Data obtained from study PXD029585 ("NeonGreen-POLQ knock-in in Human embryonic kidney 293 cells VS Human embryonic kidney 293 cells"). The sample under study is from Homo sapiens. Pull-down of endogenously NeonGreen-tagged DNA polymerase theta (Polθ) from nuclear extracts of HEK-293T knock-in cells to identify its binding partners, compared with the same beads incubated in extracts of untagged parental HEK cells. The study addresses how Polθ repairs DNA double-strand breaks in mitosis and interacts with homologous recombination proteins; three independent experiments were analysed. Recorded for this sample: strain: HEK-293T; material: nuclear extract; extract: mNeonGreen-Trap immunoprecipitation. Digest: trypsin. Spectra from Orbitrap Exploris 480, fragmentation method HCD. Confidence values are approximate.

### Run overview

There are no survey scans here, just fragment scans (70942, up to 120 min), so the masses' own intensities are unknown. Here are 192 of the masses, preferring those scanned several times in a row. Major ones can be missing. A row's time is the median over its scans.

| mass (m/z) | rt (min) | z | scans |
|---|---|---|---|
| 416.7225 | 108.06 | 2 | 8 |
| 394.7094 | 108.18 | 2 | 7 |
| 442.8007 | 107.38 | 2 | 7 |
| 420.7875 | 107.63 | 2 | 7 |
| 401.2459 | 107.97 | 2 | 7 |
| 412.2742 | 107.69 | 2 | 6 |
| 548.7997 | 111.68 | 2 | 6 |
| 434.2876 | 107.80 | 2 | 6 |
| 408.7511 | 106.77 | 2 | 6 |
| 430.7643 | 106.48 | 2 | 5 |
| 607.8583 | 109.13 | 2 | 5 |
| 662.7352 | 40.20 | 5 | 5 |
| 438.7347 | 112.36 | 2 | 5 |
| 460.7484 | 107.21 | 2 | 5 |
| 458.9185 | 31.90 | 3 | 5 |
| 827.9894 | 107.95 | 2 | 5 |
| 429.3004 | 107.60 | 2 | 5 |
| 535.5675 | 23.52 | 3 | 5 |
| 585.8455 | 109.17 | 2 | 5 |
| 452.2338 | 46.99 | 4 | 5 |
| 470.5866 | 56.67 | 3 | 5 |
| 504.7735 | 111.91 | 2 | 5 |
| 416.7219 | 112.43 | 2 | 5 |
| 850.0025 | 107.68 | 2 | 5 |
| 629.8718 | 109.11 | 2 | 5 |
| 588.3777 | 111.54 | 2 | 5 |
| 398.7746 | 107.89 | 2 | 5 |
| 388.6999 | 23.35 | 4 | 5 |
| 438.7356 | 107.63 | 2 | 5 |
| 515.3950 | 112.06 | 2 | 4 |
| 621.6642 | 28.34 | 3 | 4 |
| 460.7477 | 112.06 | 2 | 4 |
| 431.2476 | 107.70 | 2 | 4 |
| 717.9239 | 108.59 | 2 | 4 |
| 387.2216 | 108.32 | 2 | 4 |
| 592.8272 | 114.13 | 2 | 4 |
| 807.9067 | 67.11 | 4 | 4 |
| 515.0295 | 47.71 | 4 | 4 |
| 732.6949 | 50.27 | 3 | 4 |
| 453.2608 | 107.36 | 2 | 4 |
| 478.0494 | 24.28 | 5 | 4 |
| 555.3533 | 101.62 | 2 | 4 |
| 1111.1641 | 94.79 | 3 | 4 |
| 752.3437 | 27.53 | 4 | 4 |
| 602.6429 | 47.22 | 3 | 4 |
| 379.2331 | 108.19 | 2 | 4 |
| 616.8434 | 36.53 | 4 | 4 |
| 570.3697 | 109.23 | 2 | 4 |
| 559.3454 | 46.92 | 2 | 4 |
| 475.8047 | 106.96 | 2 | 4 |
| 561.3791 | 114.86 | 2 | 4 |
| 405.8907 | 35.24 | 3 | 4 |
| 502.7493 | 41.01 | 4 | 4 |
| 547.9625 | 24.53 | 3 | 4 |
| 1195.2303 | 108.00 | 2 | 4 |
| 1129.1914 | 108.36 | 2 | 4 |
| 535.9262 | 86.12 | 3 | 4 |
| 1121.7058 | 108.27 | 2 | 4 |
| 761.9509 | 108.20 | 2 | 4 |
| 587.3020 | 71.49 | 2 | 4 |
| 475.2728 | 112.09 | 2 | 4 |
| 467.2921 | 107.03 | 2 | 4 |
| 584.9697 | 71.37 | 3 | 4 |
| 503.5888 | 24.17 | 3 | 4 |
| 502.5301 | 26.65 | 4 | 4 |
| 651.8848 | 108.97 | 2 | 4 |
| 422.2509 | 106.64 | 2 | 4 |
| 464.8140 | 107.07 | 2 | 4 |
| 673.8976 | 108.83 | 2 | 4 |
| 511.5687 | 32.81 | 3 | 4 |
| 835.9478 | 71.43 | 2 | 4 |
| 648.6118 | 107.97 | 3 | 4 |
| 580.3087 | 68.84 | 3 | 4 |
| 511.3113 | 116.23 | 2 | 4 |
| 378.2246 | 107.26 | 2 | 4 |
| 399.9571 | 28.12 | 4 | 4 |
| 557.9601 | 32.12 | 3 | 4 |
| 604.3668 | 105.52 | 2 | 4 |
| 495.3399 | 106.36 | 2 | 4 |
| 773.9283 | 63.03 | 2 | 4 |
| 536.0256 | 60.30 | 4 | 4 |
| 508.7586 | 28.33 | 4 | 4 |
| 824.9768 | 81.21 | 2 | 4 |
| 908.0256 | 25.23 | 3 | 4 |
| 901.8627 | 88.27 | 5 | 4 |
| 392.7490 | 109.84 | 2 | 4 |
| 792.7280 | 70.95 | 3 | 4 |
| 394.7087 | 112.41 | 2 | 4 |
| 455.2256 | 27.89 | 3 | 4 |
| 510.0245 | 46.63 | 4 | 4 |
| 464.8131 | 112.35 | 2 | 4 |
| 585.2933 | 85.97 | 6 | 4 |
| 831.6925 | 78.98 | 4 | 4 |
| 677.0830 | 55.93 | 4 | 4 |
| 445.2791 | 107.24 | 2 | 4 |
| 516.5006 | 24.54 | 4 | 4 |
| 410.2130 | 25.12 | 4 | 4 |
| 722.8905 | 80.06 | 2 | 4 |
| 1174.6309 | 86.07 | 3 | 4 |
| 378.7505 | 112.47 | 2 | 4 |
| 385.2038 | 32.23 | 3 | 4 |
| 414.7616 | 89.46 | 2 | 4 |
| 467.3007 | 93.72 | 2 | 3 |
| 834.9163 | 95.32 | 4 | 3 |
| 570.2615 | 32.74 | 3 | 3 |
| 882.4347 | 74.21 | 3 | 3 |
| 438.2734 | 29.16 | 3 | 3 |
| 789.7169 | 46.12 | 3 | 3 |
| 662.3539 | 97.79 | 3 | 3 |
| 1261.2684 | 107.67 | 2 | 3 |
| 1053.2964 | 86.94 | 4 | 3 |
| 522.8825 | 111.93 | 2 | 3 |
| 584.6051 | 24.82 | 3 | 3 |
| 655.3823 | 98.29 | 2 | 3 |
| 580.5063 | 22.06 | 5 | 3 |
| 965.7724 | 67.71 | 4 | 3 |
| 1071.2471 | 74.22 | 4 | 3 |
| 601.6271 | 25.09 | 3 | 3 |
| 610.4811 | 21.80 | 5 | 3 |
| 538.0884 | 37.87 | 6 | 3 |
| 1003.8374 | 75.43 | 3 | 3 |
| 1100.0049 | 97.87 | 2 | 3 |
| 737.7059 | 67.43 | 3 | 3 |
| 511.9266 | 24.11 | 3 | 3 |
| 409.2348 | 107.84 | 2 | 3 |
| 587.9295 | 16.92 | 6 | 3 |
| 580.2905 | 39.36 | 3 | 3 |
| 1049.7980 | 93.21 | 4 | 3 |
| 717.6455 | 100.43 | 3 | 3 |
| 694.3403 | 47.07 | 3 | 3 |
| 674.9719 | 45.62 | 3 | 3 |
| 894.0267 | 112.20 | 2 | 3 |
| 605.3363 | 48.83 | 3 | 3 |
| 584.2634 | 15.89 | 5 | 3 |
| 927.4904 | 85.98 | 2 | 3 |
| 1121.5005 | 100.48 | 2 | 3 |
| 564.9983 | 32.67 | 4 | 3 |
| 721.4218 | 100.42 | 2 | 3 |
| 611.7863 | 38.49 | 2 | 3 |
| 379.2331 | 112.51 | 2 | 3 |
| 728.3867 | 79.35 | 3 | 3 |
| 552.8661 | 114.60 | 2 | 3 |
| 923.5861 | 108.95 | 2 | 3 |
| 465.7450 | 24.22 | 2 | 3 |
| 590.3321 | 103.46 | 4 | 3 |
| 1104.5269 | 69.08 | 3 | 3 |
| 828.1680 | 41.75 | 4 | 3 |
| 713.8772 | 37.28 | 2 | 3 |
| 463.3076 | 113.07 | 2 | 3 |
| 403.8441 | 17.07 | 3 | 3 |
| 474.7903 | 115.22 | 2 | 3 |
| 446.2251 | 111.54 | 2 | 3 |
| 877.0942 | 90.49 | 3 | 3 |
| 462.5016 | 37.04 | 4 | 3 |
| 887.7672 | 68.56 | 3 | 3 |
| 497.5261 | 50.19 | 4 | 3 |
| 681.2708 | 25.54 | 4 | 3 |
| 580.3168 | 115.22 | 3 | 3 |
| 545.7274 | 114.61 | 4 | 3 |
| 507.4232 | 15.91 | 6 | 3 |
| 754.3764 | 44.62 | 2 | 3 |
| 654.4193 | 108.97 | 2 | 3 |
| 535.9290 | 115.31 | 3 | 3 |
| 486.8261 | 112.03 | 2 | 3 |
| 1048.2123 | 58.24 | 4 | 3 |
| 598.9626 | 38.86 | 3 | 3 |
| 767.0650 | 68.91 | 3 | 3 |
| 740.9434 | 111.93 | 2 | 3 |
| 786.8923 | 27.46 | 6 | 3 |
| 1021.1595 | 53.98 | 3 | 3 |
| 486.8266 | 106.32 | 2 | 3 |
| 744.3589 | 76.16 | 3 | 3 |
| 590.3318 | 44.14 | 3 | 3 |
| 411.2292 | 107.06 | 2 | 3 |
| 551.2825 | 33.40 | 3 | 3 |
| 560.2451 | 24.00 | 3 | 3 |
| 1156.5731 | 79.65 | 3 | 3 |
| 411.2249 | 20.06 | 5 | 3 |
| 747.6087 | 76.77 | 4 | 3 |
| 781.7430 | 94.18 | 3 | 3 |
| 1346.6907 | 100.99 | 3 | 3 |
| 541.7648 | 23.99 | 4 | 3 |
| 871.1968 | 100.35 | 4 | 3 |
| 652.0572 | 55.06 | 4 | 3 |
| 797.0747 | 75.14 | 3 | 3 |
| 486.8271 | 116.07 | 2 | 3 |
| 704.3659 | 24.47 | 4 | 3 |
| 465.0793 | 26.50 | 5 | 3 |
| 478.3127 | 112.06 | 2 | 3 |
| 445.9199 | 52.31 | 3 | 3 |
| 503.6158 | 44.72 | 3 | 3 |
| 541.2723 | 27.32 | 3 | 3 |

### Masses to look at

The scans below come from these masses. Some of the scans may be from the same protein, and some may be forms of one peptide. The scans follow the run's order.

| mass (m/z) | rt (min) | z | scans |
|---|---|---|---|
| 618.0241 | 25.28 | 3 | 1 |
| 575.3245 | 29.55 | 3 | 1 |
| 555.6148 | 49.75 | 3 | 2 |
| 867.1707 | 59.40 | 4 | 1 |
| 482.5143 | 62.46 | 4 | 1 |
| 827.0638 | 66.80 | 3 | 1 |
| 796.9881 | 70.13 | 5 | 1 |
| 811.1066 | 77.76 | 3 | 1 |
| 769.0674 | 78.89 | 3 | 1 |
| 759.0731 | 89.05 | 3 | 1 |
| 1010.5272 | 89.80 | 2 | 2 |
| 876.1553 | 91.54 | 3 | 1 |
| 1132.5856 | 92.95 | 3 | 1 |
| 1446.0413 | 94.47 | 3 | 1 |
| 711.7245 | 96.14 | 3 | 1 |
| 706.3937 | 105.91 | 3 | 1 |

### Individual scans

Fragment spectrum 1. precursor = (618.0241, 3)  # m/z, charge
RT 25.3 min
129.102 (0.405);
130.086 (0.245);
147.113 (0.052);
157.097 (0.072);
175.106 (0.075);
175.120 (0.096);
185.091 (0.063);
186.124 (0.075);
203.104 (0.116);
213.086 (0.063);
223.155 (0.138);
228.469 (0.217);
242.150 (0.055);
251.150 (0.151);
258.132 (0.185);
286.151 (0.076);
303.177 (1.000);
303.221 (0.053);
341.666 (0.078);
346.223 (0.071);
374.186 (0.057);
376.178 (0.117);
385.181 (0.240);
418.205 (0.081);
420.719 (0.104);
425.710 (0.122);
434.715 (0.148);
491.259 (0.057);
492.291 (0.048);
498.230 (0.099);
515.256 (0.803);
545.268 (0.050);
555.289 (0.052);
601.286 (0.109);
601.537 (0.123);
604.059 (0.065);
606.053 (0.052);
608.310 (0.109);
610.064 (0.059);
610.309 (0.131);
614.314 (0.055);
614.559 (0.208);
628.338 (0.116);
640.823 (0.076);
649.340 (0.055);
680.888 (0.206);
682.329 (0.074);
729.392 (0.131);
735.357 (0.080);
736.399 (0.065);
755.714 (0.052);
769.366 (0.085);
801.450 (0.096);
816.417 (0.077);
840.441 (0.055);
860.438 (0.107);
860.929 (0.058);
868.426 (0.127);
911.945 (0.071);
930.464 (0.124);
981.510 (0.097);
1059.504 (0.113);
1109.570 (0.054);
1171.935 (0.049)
Fragment ions:
129.102: y1-18
130.086: y1-17
147.113: y1
223.155: a2
251.150: b2
346.223: b3-18
492.291: b4
680.888: y13^2
736.399: y14-17^2
First choice: HLLQPPPRPAQPTSGKK (prob. 60%)
Protein: Integrator complex subunit 9 (INTS9, Q9NV88), if the peptide is right
Probably mixed in: TTADRHSVIQNGKENSTIPDQR, 4+, precursor 617.56. Ions: y1 175.120, b2 203.104, y2 303.177, y3 418.205, y4 515.256, b5 545.268, y5 628.338, b6 682.329, y6 729.392, y7 816.417, b8 868.426, y8 930.464, b9 981.510, y9 1059.504, b10 1109.570

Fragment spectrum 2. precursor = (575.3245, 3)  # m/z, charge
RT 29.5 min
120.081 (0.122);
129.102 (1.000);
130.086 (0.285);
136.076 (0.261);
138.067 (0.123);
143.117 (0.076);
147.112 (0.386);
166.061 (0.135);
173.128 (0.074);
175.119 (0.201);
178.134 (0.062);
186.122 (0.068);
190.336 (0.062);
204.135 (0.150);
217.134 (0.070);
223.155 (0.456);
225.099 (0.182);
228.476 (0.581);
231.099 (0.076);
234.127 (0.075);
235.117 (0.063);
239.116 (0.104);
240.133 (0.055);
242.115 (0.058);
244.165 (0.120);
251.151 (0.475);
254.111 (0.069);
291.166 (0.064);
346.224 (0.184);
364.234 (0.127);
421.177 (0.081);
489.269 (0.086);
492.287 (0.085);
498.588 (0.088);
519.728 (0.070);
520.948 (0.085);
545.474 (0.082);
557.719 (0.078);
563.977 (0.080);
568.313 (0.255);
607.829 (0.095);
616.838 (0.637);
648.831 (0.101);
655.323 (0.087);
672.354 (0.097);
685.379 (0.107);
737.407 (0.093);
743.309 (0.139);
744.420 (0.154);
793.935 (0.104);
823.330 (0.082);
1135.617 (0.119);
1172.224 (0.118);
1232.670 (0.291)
Fragment ions:
129.102: y1-18
130.086: y1-17
147.112: y1
186.122: y2-18
204.135: y2
223.155: a2
251.151: b2
291.166: y3
346.224: b3-18
364.234: b3
489.269: y5
492.287: b4
568.313: y11^2
607.829: y12-18^2
616.838: y12^2
672.354: y13-17^2
737.407: y14^2
1135.617: y11
1232.670: y12
First choice: HLLQPPPRPAQPTSGK (prob. 99%)
Protein: Integrator complex subunit 9 (INTS9, Q9NV88)

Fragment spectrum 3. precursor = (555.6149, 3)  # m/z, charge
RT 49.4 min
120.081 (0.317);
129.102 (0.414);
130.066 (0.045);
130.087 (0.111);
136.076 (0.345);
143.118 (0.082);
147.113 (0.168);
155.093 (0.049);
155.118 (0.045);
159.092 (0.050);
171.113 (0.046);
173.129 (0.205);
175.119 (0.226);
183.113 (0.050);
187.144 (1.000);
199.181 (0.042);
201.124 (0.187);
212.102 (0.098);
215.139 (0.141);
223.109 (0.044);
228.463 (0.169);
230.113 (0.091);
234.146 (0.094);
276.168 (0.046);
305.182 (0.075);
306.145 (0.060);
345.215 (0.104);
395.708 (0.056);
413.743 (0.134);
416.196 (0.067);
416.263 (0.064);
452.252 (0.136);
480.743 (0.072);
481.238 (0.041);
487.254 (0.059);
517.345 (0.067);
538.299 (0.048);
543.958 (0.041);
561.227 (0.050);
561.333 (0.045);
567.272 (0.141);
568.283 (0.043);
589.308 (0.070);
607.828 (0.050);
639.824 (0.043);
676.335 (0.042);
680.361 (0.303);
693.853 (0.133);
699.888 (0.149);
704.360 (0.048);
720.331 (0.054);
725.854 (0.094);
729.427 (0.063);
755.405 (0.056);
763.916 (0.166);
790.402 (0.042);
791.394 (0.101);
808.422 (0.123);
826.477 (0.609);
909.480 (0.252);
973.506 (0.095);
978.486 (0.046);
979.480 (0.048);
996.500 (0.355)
Fragment ions:
120.081: imm(F)
175.119: y1
187.144: a2
215.139: b2
276.168: y2
306.145: int TGF
413.743: y7^2
487.254: y8^2
517.345: y4
589.308: y10^2
607.828: y11-64^2
639.824: y11^2
693.853: y13-64^2
725.854: y13^2
729.427: y6
826.477: y7
973.506: y8
First choice: TLGDTGFM(+15.99)PPDKITR (prob. 99%)
Protein: Serine/threonine-protein phosphatase PGAM5, mitochondrial (PGAM5, Q96HS1)
Probably mixed in: ISTQLDFASK, 2+, precursor 555.30. Ions: y1 147.113, b2 201.124, y2 234.146, y3 305.182, y4 452.252, y6 680.361, y7 808.422, y9 996.500

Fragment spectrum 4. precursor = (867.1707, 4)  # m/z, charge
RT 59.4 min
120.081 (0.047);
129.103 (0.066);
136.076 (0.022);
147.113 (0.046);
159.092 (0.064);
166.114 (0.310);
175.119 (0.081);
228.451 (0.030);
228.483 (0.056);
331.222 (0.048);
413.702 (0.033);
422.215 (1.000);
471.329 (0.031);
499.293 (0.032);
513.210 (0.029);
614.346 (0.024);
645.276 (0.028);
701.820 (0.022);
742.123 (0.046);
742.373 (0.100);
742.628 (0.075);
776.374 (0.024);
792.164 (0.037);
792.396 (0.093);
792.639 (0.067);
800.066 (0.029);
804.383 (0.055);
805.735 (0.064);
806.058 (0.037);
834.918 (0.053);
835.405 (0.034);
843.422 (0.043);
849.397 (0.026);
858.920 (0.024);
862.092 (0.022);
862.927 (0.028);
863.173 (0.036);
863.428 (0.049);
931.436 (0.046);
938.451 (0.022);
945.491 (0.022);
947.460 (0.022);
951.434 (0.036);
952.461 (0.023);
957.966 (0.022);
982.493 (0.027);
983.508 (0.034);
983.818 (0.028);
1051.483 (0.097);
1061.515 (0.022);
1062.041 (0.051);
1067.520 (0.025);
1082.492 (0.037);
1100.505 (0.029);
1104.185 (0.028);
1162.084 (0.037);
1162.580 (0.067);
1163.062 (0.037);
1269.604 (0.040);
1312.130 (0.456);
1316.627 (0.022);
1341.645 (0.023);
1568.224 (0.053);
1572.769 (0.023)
Fragment ions:
159.092: imm(W)
166.114: y2^2
175.119: y1
331.222: y2
413.702: y6-17^2
422.215: y6^2
513.210: int WDPN
776.374: y13^2
805.735: y22^3
843.422: y6
938.451: y17-17^2
957.966: b20^2
982.493: y18^2
1051.483: b11
1312.130: b27^2
1316.627: b14
1568.224: b31^2
First choice: AGGDAEPRPAEPPAWAGGARPGPGVWDPNWDRR (prob. 60%)
Protein: Serine/threonine-protein phosphatase PGAM5, mitochondrial (PGAM5, Q96HS1), if the peptide is right

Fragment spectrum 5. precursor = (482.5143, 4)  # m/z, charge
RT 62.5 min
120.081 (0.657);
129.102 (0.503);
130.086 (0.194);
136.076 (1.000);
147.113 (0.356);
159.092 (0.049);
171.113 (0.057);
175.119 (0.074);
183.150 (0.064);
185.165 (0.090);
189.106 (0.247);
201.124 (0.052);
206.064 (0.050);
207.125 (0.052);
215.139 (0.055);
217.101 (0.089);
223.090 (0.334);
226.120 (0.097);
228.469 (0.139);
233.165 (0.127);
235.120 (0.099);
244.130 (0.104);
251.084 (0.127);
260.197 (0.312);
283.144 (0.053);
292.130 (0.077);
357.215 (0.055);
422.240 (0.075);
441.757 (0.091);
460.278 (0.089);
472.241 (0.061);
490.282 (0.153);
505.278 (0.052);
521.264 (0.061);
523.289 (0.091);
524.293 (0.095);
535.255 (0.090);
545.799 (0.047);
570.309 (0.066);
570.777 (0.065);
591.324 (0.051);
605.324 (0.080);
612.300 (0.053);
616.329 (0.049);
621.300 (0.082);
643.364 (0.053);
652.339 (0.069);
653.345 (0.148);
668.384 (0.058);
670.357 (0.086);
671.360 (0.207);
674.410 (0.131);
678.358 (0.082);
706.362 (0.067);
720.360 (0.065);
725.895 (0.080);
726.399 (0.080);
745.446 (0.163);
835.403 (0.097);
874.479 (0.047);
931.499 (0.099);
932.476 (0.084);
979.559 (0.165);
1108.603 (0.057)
Fragment ions:
120.081: imm(F)
129.102: y1-18
130.086: y1-17
147.113: y1
189.106: a2
217.101: b2
260.197: y2
357.215: int LDK
441.757: y8^2
460.278: y4
472.241: int DKVE
490.282: y9^2
545.799: y10-18^2
591.324: int PHATIA
605.324: y16^3
668.384: y12^2
674.410: y6
725.895: y13^2
726.399: y13^2 isotope
745.446: y7
979.559: y9
1108.603: y10
First choice: LCFLDKVEPHATIAEIK (prob. 99%)
Protein: Very-long-chain enoyl-CoA reductase (TECR, Q9NZ01)

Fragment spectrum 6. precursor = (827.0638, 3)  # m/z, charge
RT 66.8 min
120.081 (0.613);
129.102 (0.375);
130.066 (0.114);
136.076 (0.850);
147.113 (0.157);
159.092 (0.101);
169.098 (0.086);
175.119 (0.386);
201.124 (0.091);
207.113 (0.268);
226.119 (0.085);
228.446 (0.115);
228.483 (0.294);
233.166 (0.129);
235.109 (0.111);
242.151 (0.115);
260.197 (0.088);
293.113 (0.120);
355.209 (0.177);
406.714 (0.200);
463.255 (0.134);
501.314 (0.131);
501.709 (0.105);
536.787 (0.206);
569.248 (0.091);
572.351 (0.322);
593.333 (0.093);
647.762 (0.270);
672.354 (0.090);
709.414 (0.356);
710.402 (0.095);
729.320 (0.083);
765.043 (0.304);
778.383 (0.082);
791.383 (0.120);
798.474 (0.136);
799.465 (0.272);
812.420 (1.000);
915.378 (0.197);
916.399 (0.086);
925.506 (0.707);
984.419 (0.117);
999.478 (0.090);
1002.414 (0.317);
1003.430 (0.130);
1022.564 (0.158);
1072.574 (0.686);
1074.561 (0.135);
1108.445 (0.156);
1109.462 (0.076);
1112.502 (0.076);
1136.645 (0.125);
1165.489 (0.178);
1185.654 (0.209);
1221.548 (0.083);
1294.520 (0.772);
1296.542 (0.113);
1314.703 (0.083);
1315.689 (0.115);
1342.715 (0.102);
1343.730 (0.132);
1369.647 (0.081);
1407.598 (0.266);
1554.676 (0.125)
Fragment ions:
120.081: imm(F)
136.076: imm(Y)
175.119: y1
293.113: int YE
355.209: y6^2
406.714: y7^2
463.255: y8^2
501.314: y4
501.709: b9^2
536.787: y9^2
572.351: y5
593.333: y10^2
647.762: b11^2
709.414: y6
765.043: y19^3
812.420: y7
915.378: b8
925.506: y8
1002.414: b9
1072.574: y9
1185.654: y10
1294.520: b11
1314.703: y11
1407.598: b12
1554.676: b13
First choice: ADARQEEDSYEIFICHANVIR (prob. 99%)
Protein: Serine/threonine-protein phosphatase PGAM5, mitochondrial (PGAM5, Q96HS1)

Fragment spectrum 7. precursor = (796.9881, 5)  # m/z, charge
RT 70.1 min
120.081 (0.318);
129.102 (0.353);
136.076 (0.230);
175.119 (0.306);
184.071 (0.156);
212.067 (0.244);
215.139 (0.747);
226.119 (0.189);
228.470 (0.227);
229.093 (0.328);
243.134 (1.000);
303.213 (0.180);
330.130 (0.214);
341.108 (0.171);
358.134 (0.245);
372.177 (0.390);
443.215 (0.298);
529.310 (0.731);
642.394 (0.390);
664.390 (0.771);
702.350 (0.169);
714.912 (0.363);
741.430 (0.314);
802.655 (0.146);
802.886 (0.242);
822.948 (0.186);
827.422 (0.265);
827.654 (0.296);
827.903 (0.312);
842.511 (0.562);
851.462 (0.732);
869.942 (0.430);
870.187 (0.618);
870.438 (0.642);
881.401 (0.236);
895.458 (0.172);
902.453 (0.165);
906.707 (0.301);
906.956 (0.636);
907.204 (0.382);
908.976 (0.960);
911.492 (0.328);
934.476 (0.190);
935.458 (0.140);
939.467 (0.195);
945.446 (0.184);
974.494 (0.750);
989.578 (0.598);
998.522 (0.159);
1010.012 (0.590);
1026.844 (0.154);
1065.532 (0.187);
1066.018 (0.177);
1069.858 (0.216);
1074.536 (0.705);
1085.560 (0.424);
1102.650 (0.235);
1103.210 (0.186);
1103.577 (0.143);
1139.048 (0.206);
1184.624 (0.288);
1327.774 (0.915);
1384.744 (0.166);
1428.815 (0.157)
Fragment ions:
120.081: imm(F)
129.102: y1-18
136.076: imm(Y)
212.067: b2-17
229.093: b2
341.108: b3-17
358.134: b3
443.215: y9-17^2
702.350: y13^2
802.886: b14-17^2
881.401: y16^2
902.453: y9
934.476: y25^3
945.446: y17^2
1026.844: y27^3
1066.018: y19^2
1069.858: y28^3
First choice: NNEFGLVENYKEALTQQLKNEDETDRPSLESANGK (prob. 90%)
Protein: ADP-ribosylation factor-like protein 13B (ARL13B, Q3SXY8)
Probably mixed in: IEEAMDGSETPQLFTVLPEKR, 3+, precursor 797.40. Ions: y1 175.119, b2 243.134, y2 303.213, b3 372.177, y4 529.310, y5 642.394, y7 842.511, y8 989.578, y11 1327.774, y12 1428.815

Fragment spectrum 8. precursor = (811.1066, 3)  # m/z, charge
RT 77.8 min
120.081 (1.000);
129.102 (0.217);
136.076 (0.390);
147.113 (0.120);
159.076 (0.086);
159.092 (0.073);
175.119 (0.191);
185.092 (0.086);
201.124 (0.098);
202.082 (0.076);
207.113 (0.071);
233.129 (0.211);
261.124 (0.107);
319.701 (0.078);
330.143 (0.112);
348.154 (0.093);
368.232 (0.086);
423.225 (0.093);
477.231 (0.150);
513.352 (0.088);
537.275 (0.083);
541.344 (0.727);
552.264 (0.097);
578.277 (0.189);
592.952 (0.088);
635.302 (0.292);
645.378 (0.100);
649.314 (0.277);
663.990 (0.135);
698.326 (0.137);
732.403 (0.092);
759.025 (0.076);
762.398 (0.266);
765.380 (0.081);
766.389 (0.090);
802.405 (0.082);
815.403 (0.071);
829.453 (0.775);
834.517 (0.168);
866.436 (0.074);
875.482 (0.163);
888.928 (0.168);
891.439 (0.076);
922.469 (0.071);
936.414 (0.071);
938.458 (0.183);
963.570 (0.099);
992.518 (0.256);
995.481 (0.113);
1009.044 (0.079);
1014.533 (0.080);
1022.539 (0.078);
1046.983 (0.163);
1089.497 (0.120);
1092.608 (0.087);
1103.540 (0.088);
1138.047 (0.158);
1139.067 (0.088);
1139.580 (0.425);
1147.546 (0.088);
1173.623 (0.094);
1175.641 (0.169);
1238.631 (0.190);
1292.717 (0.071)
Fragment ions:
120.081: imm(F)
136.076: imm(Y)
159.076: int SA
175.119: y1
185.092: int PS
201.124: int TV
233.129: int YP-28
261.124: int YP
319.701: b6^2
330.143: int YPS-18
348.154: int YPS
368.232: b7^2
423.225: int PPVE
513.352: a5
541.344: b5
552.264: int PPVEE
645.378: y5
732.403: y6
829.453: y7
834.517: b8
963.570: b9
992.518: y8
1092.608: b10
1139.580: y9
1175.641: b11-18
1292.717: b12
First choice: RSALIPPVEETVFYPSPYPIR (prob. 99%)
Protein: Presenilin-associated rhomboid-like protein, mitochondrial (PARL, Q9H300)
Probably mixed in: SNTTSKPSHLVDAHTAEVNCLSFNPYSEFILATGSADK, 5+, precursor 811.19. Ions: y1 147.113, b2 202.082, y5 477.231, y6 578.277, y7 649.314, y8 762.398, y9 875.482, y12 1238.631

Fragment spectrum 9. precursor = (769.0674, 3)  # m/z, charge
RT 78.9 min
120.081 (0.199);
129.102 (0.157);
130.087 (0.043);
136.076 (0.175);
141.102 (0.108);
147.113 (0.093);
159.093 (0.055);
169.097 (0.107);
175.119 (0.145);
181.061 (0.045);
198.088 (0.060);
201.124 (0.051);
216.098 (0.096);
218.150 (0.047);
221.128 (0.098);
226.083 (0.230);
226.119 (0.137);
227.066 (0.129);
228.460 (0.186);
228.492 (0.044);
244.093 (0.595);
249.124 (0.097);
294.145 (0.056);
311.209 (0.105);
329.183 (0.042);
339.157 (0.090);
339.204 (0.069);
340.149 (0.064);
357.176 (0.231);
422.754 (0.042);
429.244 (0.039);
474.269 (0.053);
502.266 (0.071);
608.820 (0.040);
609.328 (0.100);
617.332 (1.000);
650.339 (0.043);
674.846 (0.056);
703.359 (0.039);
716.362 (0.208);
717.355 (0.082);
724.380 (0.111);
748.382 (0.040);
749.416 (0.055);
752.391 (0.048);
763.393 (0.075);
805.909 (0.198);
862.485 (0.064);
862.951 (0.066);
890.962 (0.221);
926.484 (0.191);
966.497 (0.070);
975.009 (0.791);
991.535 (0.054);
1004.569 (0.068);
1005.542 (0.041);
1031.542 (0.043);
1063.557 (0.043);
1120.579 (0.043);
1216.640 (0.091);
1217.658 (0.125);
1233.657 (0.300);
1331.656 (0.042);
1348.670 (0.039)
Fragment ions:
136.076: imm(Y)
141.102: int PA-28
169.097: int PA
175.119: y1
201.124: int SL
216.098: a2
226.083: b2-18
226.119: int PAG
227.066: b2-17
244.093: b2
329.183: a3
339.204: int IPAG
340.149: b3-17
357.176: b3
422.754: y7^2
502.266: int PAGLY
608.820: y10-17^2
617.332: y10^2
650.339: y17^3
674.846: y11^2
724.380: y12^2
763.393: parent-17^3
805.909: y13^2
890.962: y15^2
926.484: y16^2
966.497: y17-17^2
975.009: y17^2
1031.542: y18^2
1216.640: y10-17
1233.657: y10
1331.656: y11-17
First choice: QDIPAGLYVDPYELASLRER (prob. 99%)
Protein: GPI alpha-1,4-mannosyltransferase I, stabilizing subunit (PIGX, Q8TBF5)

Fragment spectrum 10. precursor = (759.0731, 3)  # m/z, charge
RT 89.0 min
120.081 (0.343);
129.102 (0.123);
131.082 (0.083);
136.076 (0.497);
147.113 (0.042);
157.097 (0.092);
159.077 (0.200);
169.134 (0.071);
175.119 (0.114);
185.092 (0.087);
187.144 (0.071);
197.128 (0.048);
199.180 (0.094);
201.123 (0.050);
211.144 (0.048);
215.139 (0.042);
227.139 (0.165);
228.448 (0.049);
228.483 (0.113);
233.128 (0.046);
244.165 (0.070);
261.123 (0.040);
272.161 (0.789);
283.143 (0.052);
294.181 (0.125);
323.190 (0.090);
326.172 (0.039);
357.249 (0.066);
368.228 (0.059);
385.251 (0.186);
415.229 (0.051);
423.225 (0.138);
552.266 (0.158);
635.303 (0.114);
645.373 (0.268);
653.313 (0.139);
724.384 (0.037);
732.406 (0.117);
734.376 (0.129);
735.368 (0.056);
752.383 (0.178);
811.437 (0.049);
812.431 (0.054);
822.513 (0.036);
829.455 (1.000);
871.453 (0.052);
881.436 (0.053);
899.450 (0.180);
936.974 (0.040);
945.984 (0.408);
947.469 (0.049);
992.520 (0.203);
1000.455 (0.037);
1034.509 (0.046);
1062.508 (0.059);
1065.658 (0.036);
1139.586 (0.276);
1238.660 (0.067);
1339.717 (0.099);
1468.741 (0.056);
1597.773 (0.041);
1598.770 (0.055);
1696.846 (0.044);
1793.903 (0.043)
Compared with scan 8, this peptide measures about 156.10 Da lighter. Shared peaks include that scan's y1, y5, y6, y7, y8 and y9. Shifted by that mass: scan 8's b5 to 385.251 (b4 here).
Fragment ions:
120.081: imm(F)
131.082: a2
136.076: imm(Y)
157.097: int PS-28
159.077: b2
169.134: int PV-28
175.119: y1
185.092: int PS
197.128: int PV
201.123: int TV
211.144: int IP
233.128: int YP-28
244.165: a3
261.123: int YP
272.161: b3
294.181: int PPV
323.190: y5^2
326.172: int PVE
357.249: a4
368.228: y3-17
385.251: b4
415.229: y7^2
423.225: int PPVE
552.266: int PPVEE
645.373: y5
653.313: int PPVEET
732.406: y6
811.437: y7-18
812.431: y7-17
829.455: y7
936.974: y16-18^2
945.984: y16^2
992.520: y8
1139.586: y9
1238.660: y10
1339.717: y11
1468.741: y12
1597.773: y13
1598.770: y13 isotope
1696.846: y14
1793.903: y15
First choice: SALIPPVEETVFYPSPYPIR (prob. 99%)
Protein: Presenilin-associated rhomboid-like protein, mitochondrial (PARL, Q9H300)

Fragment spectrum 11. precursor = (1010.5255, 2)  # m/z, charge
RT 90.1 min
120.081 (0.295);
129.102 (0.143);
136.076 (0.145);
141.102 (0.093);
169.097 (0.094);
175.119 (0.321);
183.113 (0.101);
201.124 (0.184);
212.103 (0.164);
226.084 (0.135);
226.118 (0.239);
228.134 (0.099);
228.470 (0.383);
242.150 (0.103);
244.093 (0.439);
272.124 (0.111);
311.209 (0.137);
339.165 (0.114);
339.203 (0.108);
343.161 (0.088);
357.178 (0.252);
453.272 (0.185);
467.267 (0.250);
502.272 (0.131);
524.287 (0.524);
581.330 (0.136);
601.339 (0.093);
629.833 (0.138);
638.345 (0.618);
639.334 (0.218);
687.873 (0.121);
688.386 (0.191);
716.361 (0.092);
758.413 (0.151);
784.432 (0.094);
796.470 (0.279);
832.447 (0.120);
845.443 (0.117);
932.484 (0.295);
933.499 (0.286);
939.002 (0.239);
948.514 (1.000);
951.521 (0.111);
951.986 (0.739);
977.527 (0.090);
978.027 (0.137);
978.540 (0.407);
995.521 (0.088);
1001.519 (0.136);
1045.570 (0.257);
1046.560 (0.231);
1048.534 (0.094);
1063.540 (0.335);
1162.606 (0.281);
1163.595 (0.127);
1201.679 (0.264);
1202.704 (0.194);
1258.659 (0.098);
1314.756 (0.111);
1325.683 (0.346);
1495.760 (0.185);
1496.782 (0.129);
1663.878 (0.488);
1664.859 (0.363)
Against scan 9, this peptide measures about 285.14 Da lighter. The peaks in common include scan 9's b2, b3 and y1. Shifted by that mass, divided by the ion's charge: scan 9's y10 to 948.514 (y8 here), y17^2 to 832.447 (y15^2 here).
Fragment ions:
136.076: imm(Y)
175.119: y1
226.084: b2-18
226.118: int PAG
242.150: int AGL
244.093: b2
339.165: b3-18
339.203: int IPAG
357.178: b3
601.339: int PAGLYV
688.386: y6
832.447: y15^2
948.514: y8
1001.519: parent-18^2
1063.540: y9
1162.606: y10
1325.683: y11
1495.760: y13
1663.878: y15
First choice: QDIPAGLYVDPYELASLR (prob. 98%)
Protein: GPI alpha-1,4-mannosyltransferase I, stabilizing subunit (PIGX, Q8TBF5)

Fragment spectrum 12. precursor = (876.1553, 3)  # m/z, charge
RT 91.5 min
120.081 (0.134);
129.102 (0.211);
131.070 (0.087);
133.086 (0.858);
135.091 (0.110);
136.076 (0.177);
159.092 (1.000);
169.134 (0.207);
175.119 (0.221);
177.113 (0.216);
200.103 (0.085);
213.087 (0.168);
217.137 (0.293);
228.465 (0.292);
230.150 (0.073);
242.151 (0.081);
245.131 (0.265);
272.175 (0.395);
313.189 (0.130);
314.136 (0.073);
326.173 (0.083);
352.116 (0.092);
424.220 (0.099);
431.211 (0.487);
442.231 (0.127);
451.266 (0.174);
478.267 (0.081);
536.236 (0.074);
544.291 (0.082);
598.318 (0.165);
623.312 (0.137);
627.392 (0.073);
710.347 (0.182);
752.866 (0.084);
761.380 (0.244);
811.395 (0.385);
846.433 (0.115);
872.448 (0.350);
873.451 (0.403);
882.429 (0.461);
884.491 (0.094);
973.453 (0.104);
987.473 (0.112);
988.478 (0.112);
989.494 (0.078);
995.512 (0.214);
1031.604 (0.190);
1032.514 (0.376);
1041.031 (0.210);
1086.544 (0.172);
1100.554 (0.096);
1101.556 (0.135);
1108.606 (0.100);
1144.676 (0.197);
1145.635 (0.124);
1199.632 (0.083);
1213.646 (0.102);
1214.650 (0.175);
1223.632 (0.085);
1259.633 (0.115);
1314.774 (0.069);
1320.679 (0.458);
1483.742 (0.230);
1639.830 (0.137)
Fragment ions:
120.081: imm(F)
175.119: y1
200.103: b2
272.175: y2
313.189: b3
424.220: b4-17
627.392: y6
1031.604: y10
1144.676: y11
1223.632: b14-18
1314.774: y13
First choice: QALQLAACGLAGGSAAVLFSAVAVGKPR (prob. 90%)
Protein: Serine/threonine-protein phosphatase PGAM5, mitochondrial (PGAM5, Q96HS1)
Probably mixed in: LMWIPDTKGVYPDLLATSGDYLR, 3+, precursor 875.45. Ions: b2 245.131, b3 431.211, y3 451.266, y5 623.312, y6 710.347, y7 811.395, y8 882.429, y9 995.512, y10 1108.606, y12 1320.679, y13 1483.742, y15 1639.830

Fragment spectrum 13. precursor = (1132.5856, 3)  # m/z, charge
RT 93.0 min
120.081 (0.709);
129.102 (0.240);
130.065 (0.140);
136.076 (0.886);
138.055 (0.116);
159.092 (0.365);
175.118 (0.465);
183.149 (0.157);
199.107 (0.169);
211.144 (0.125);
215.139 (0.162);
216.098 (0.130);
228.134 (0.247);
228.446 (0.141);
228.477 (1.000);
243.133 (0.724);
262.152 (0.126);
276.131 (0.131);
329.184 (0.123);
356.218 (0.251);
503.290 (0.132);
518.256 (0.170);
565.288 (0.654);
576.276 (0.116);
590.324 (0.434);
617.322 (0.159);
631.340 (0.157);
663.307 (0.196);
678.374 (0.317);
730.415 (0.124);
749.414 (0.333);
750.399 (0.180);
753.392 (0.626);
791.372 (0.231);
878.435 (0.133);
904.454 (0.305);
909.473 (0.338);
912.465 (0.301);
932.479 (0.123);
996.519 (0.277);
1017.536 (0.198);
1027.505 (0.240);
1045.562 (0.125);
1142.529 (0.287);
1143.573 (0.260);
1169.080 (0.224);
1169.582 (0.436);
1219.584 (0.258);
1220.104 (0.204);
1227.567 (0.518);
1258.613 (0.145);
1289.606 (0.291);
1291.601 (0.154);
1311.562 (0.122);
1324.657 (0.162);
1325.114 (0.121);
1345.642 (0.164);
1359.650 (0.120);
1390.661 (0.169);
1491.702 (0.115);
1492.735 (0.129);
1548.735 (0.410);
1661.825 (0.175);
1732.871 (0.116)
Fragment ions:
120.081: imm(F)
129.102: y1-18
130.065: y2-17^2
136.076: imm(Y)
159.092: imm(W)
215.139: a2
228.134: int GAV
243.133: b2
329.184: int QVT
356.218: b3
503.290: b4
576.276: y4
631.340: b6
663.307: y5
730.415: b7
791.372: y6
904.454: y7
1017.536: y8
1169.080: y21^2
1169.582: y21^2 isotope
1219.584: y22^2
1324.657: y24-17^2
1491.702: y12
1548.735: y13
1661.825: y14
1732.871: y15
First choice: IELFGAVQVTPLSSGYALGSSNWIIQSHYEK as its M+1 isotope (prob. 99%)
Protein: Integrator complex subunit 9 (INTS9, Q9NV88)

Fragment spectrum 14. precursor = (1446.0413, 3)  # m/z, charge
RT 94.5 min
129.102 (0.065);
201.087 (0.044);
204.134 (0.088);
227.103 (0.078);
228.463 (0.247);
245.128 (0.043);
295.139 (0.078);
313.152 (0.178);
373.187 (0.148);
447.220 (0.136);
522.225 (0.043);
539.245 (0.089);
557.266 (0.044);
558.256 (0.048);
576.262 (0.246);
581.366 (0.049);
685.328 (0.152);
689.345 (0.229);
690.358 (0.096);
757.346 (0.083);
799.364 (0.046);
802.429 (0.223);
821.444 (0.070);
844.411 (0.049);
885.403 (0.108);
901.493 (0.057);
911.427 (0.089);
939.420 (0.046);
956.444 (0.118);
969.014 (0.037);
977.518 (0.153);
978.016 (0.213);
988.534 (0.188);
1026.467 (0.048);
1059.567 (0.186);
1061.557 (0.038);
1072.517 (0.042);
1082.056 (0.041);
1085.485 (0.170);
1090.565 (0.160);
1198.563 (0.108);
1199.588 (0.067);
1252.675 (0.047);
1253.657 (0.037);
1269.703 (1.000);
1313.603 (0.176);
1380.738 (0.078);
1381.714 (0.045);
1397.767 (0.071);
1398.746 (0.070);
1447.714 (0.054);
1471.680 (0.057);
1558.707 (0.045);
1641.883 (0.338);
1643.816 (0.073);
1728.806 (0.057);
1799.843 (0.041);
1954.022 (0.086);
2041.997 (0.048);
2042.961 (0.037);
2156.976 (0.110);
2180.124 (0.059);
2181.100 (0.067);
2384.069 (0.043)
Fragment ions:
129.102: y1-18
201.087: int AE
204.134: y2
227.103: int PE
245.128: int PF
295.139: int PTN-18
313.152: int PTN
373.187: int PFQ
447.220: y4
539.245: int PEPTN
558.256: y5-18
576.262: y5
581.366: int PIASVI
685.328: int PTNPFQ
689.345: y6
757.346: b6
799.364: b15-18^2
802.429: y7
821.444: y15^2
885.403: b7
901.493: y8
939.420: b8-17
956.444: b8
969.014: y18-17^2
977.518: y18^2
978.016: y18^2 isotope
988.534: y9
1059.567: y10
1082.056: y20-17^2
1085.485: b9
1090.565: y20^2
1198.563: b10
1252.675: y12-17
1269.703: y12
1313.603: b11
1380.738: y13-17
1397.767: y13
1471.680: b13
1558.707: b14
1641.883: y15
1728.806: b16
1799.843: b17
1954.022: y18
2156.976: b20
2180.124: y20
First choice: KQNEQEQAELDGTSGLAELDPEPTNPFQPIASVIIENEGK (prob. 99%)
Protein: ADP-ribosylation factor-like protein 13B (ARL13B, Q3SXY8)

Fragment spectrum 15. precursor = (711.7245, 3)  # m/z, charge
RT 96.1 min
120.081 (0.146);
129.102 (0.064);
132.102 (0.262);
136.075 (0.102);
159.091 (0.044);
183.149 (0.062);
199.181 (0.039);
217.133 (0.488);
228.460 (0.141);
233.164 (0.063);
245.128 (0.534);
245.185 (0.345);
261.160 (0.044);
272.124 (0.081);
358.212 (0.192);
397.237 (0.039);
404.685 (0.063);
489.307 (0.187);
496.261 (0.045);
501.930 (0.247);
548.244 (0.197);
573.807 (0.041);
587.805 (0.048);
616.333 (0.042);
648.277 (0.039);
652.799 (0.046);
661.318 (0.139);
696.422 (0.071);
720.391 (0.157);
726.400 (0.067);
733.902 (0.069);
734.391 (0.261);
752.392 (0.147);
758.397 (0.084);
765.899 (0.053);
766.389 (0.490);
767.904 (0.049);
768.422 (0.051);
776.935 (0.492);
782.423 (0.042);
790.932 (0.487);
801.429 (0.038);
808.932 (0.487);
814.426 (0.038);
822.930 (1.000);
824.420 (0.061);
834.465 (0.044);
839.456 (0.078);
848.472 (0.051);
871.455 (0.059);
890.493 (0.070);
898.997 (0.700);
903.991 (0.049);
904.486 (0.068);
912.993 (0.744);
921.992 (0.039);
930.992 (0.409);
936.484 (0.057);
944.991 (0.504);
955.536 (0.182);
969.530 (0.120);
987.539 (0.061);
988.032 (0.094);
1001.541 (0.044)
Fragment ions:
120.081: imm(F)
132.102: y1
136.075: imm(Y)
245.185: y2
358.212: int IPF
404.685: b6^2
489.307: y4
548.244: b4
587.805: b9^2
661.318: b10^2
766.389: b12^2
814.426: b13-17^2
822.930: b13^2
871.455: b14^2
936.484: b15-17^2
944.991: b15^2
1001.541: b16^2
First choice: EFRDYPPLRM(+15.99)PIIPFLL (prob. 99%)
Protein: Very-long-chain enoyl-CoA reductase (TECR, Q9NZ01)

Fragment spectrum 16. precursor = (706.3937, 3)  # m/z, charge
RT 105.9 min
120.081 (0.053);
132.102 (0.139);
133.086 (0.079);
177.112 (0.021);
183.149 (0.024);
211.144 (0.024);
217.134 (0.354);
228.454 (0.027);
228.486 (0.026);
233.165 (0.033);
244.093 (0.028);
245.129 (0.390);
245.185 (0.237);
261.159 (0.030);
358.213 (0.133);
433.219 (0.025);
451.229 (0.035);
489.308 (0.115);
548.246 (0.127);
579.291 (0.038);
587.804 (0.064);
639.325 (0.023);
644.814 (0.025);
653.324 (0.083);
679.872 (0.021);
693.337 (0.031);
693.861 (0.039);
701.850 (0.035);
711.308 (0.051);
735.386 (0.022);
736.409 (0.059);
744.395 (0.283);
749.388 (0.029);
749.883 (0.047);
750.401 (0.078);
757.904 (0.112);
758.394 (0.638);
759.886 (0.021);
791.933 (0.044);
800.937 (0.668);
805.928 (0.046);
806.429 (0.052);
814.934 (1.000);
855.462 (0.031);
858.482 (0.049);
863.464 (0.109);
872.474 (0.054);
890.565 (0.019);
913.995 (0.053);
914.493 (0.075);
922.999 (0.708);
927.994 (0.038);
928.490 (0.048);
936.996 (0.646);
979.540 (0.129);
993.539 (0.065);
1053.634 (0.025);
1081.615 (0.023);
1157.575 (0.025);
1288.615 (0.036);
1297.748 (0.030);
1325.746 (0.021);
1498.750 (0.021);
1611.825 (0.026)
Relative to scan 15, the neutral mass is about 15.99 Da lighter. Recurring here: that scan's b4, b9^2, y1, y2 and y4. Shifted by that mass, divided by the ion's charge: that scan's b10^2 to 653.324, b12^2 to 758.394, b13^2 to 814.934, b14^2 to 863.464, b15^2 to 936.996.
Fragment ions:
120.081: imm(F)
132.102: y1
183.149: int PL-28
211.144: int PL
217.134: int PF-28
233.165: int FL-28
245.129: int PF
245.185: y2
261.159: int FL
358.213: int IPF
433.219: b3
489.308: y4
548.246: b4
579.291: b9-17^2
587.804: b9^2
644.814: b10-17^2
653.324: b10^2
693.337: b11-17^2
701.850: b11^2
711.308: b5
749.388: b12-18^2
749.883: b12-17^2
758.394: b12^2
805.928: b13-18^2
806.429: b13-17^2
814.934: b13^2
863.464: b14^2
927.994: b15-18^2
928.490: b15-17^2
936.996: b15^2
993.539: b16^2
1157.575: b9-17
1288.615: b10-17
1498.750: b12-17
1611.825: b13-17
First choice: EFRDYPPLRMPIIPFLL (prob. 99%)
Protein: Very-long-chain enoyl-CoA reductase (TECR, Q9NZ01)

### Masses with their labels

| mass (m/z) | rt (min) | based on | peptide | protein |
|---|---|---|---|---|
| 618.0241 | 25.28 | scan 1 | HLLQPPPRPAQPTSGKK (uncertain) | INTS9, if the peptide is right |
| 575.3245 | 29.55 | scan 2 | HLLQPPPRPAQPTSGK | INTS9 |
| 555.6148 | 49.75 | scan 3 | TLGDTGFM(+15.99)PPDKITR | PGAM5 |
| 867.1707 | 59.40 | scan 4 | AGGDAEPRPAEPPAWAGGARPGPGVWDPNWDRR (uncertain) | PGAM5, if the peptide is right |
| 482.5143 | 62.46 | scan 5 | LCFLDKVEPHATIAEIK | TECR |
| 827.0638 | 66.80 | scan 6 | ADARQEEDSYEIFICHANVIR | PGAM5 |
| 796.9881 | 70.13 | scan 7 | NNEFGLVENYKEALTQQLKNEDETDRPSLESANGK | ARL13B |
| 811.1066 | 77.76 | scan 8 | RSALIPPVEETVFYPSPYPIR | PARL |
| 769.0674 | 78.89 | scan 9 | QDIPAGLYVDPYELASLRER | PIGX |
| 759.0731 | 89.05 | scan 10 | SALIPPVEETVFYPSPYPIR | PARL |
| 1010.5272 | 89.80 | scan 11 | QDIPAGLYVDPYELASLR | PIGX |
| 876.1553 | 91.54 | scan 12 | QALQLAACGLAGGSAAVLFSAVAVGKPR | PGAM5 |
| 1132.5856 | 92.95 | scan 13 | IELFGAVQVTPLSSGYALGSSNWIIQSHYEK as its M+1 isotope | INTS9 |
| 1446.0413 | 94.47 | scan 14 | KQNEQEQAELDGTSGLAELDPEPTNPFQPIASVIIENEGK | ARL13B |
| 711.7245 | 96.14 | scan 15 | EFRDYPPLRM(+15.99)PIIPFLL | TECR |
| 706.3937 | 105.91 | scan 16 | EFRDYPPLRMPIIPFLL | TECR |

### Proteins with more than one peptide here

- Scans 2 and 13: 2 peptides of Integrator complex subunit 9 (INTS9, Q9NV88). These scans cover residues 203-233 and 551-566 of its 658 residues. Scan 1 may belong here too.
- Scans 3, 6 and 12: 3 peptides of Serine/threonine-protein phosphatase PGAM5, mitochondrial (PGAM5, Q96HS1). These scans cover residues 5-32, 215-235 and 274-288 of its 289 residues. Scan 4 may belong here too.
- Scans 5, 15 and 16: 2 peptides of Very-long-chain enoyl-CoA reductase (TECR, Q9NZ01). These scans cover residues 17-33 and 292-308 of its 308 residues.
- Scans 7 and 14: 2 peptides of ADP-ribosylation factor-like protein 13B (ARL13B, Q3SXY8). These scans cover residues 231-270 and 311-345 of its 428 residues.
- Scans 8 and 10: 2 peptides of Presenilin-associated rhomboid-like protein, mitochondrial (PARL, Q9H300). These scans cover residues 76-96 of its 379 residues.
- Scans 9 and 11: 2 peptides of GPI alpha-1,4-mannosyltransferase I, stabilizing subunit (PIGX, Q8TBF5). These scans cover residues 83-102 of its 258 residues.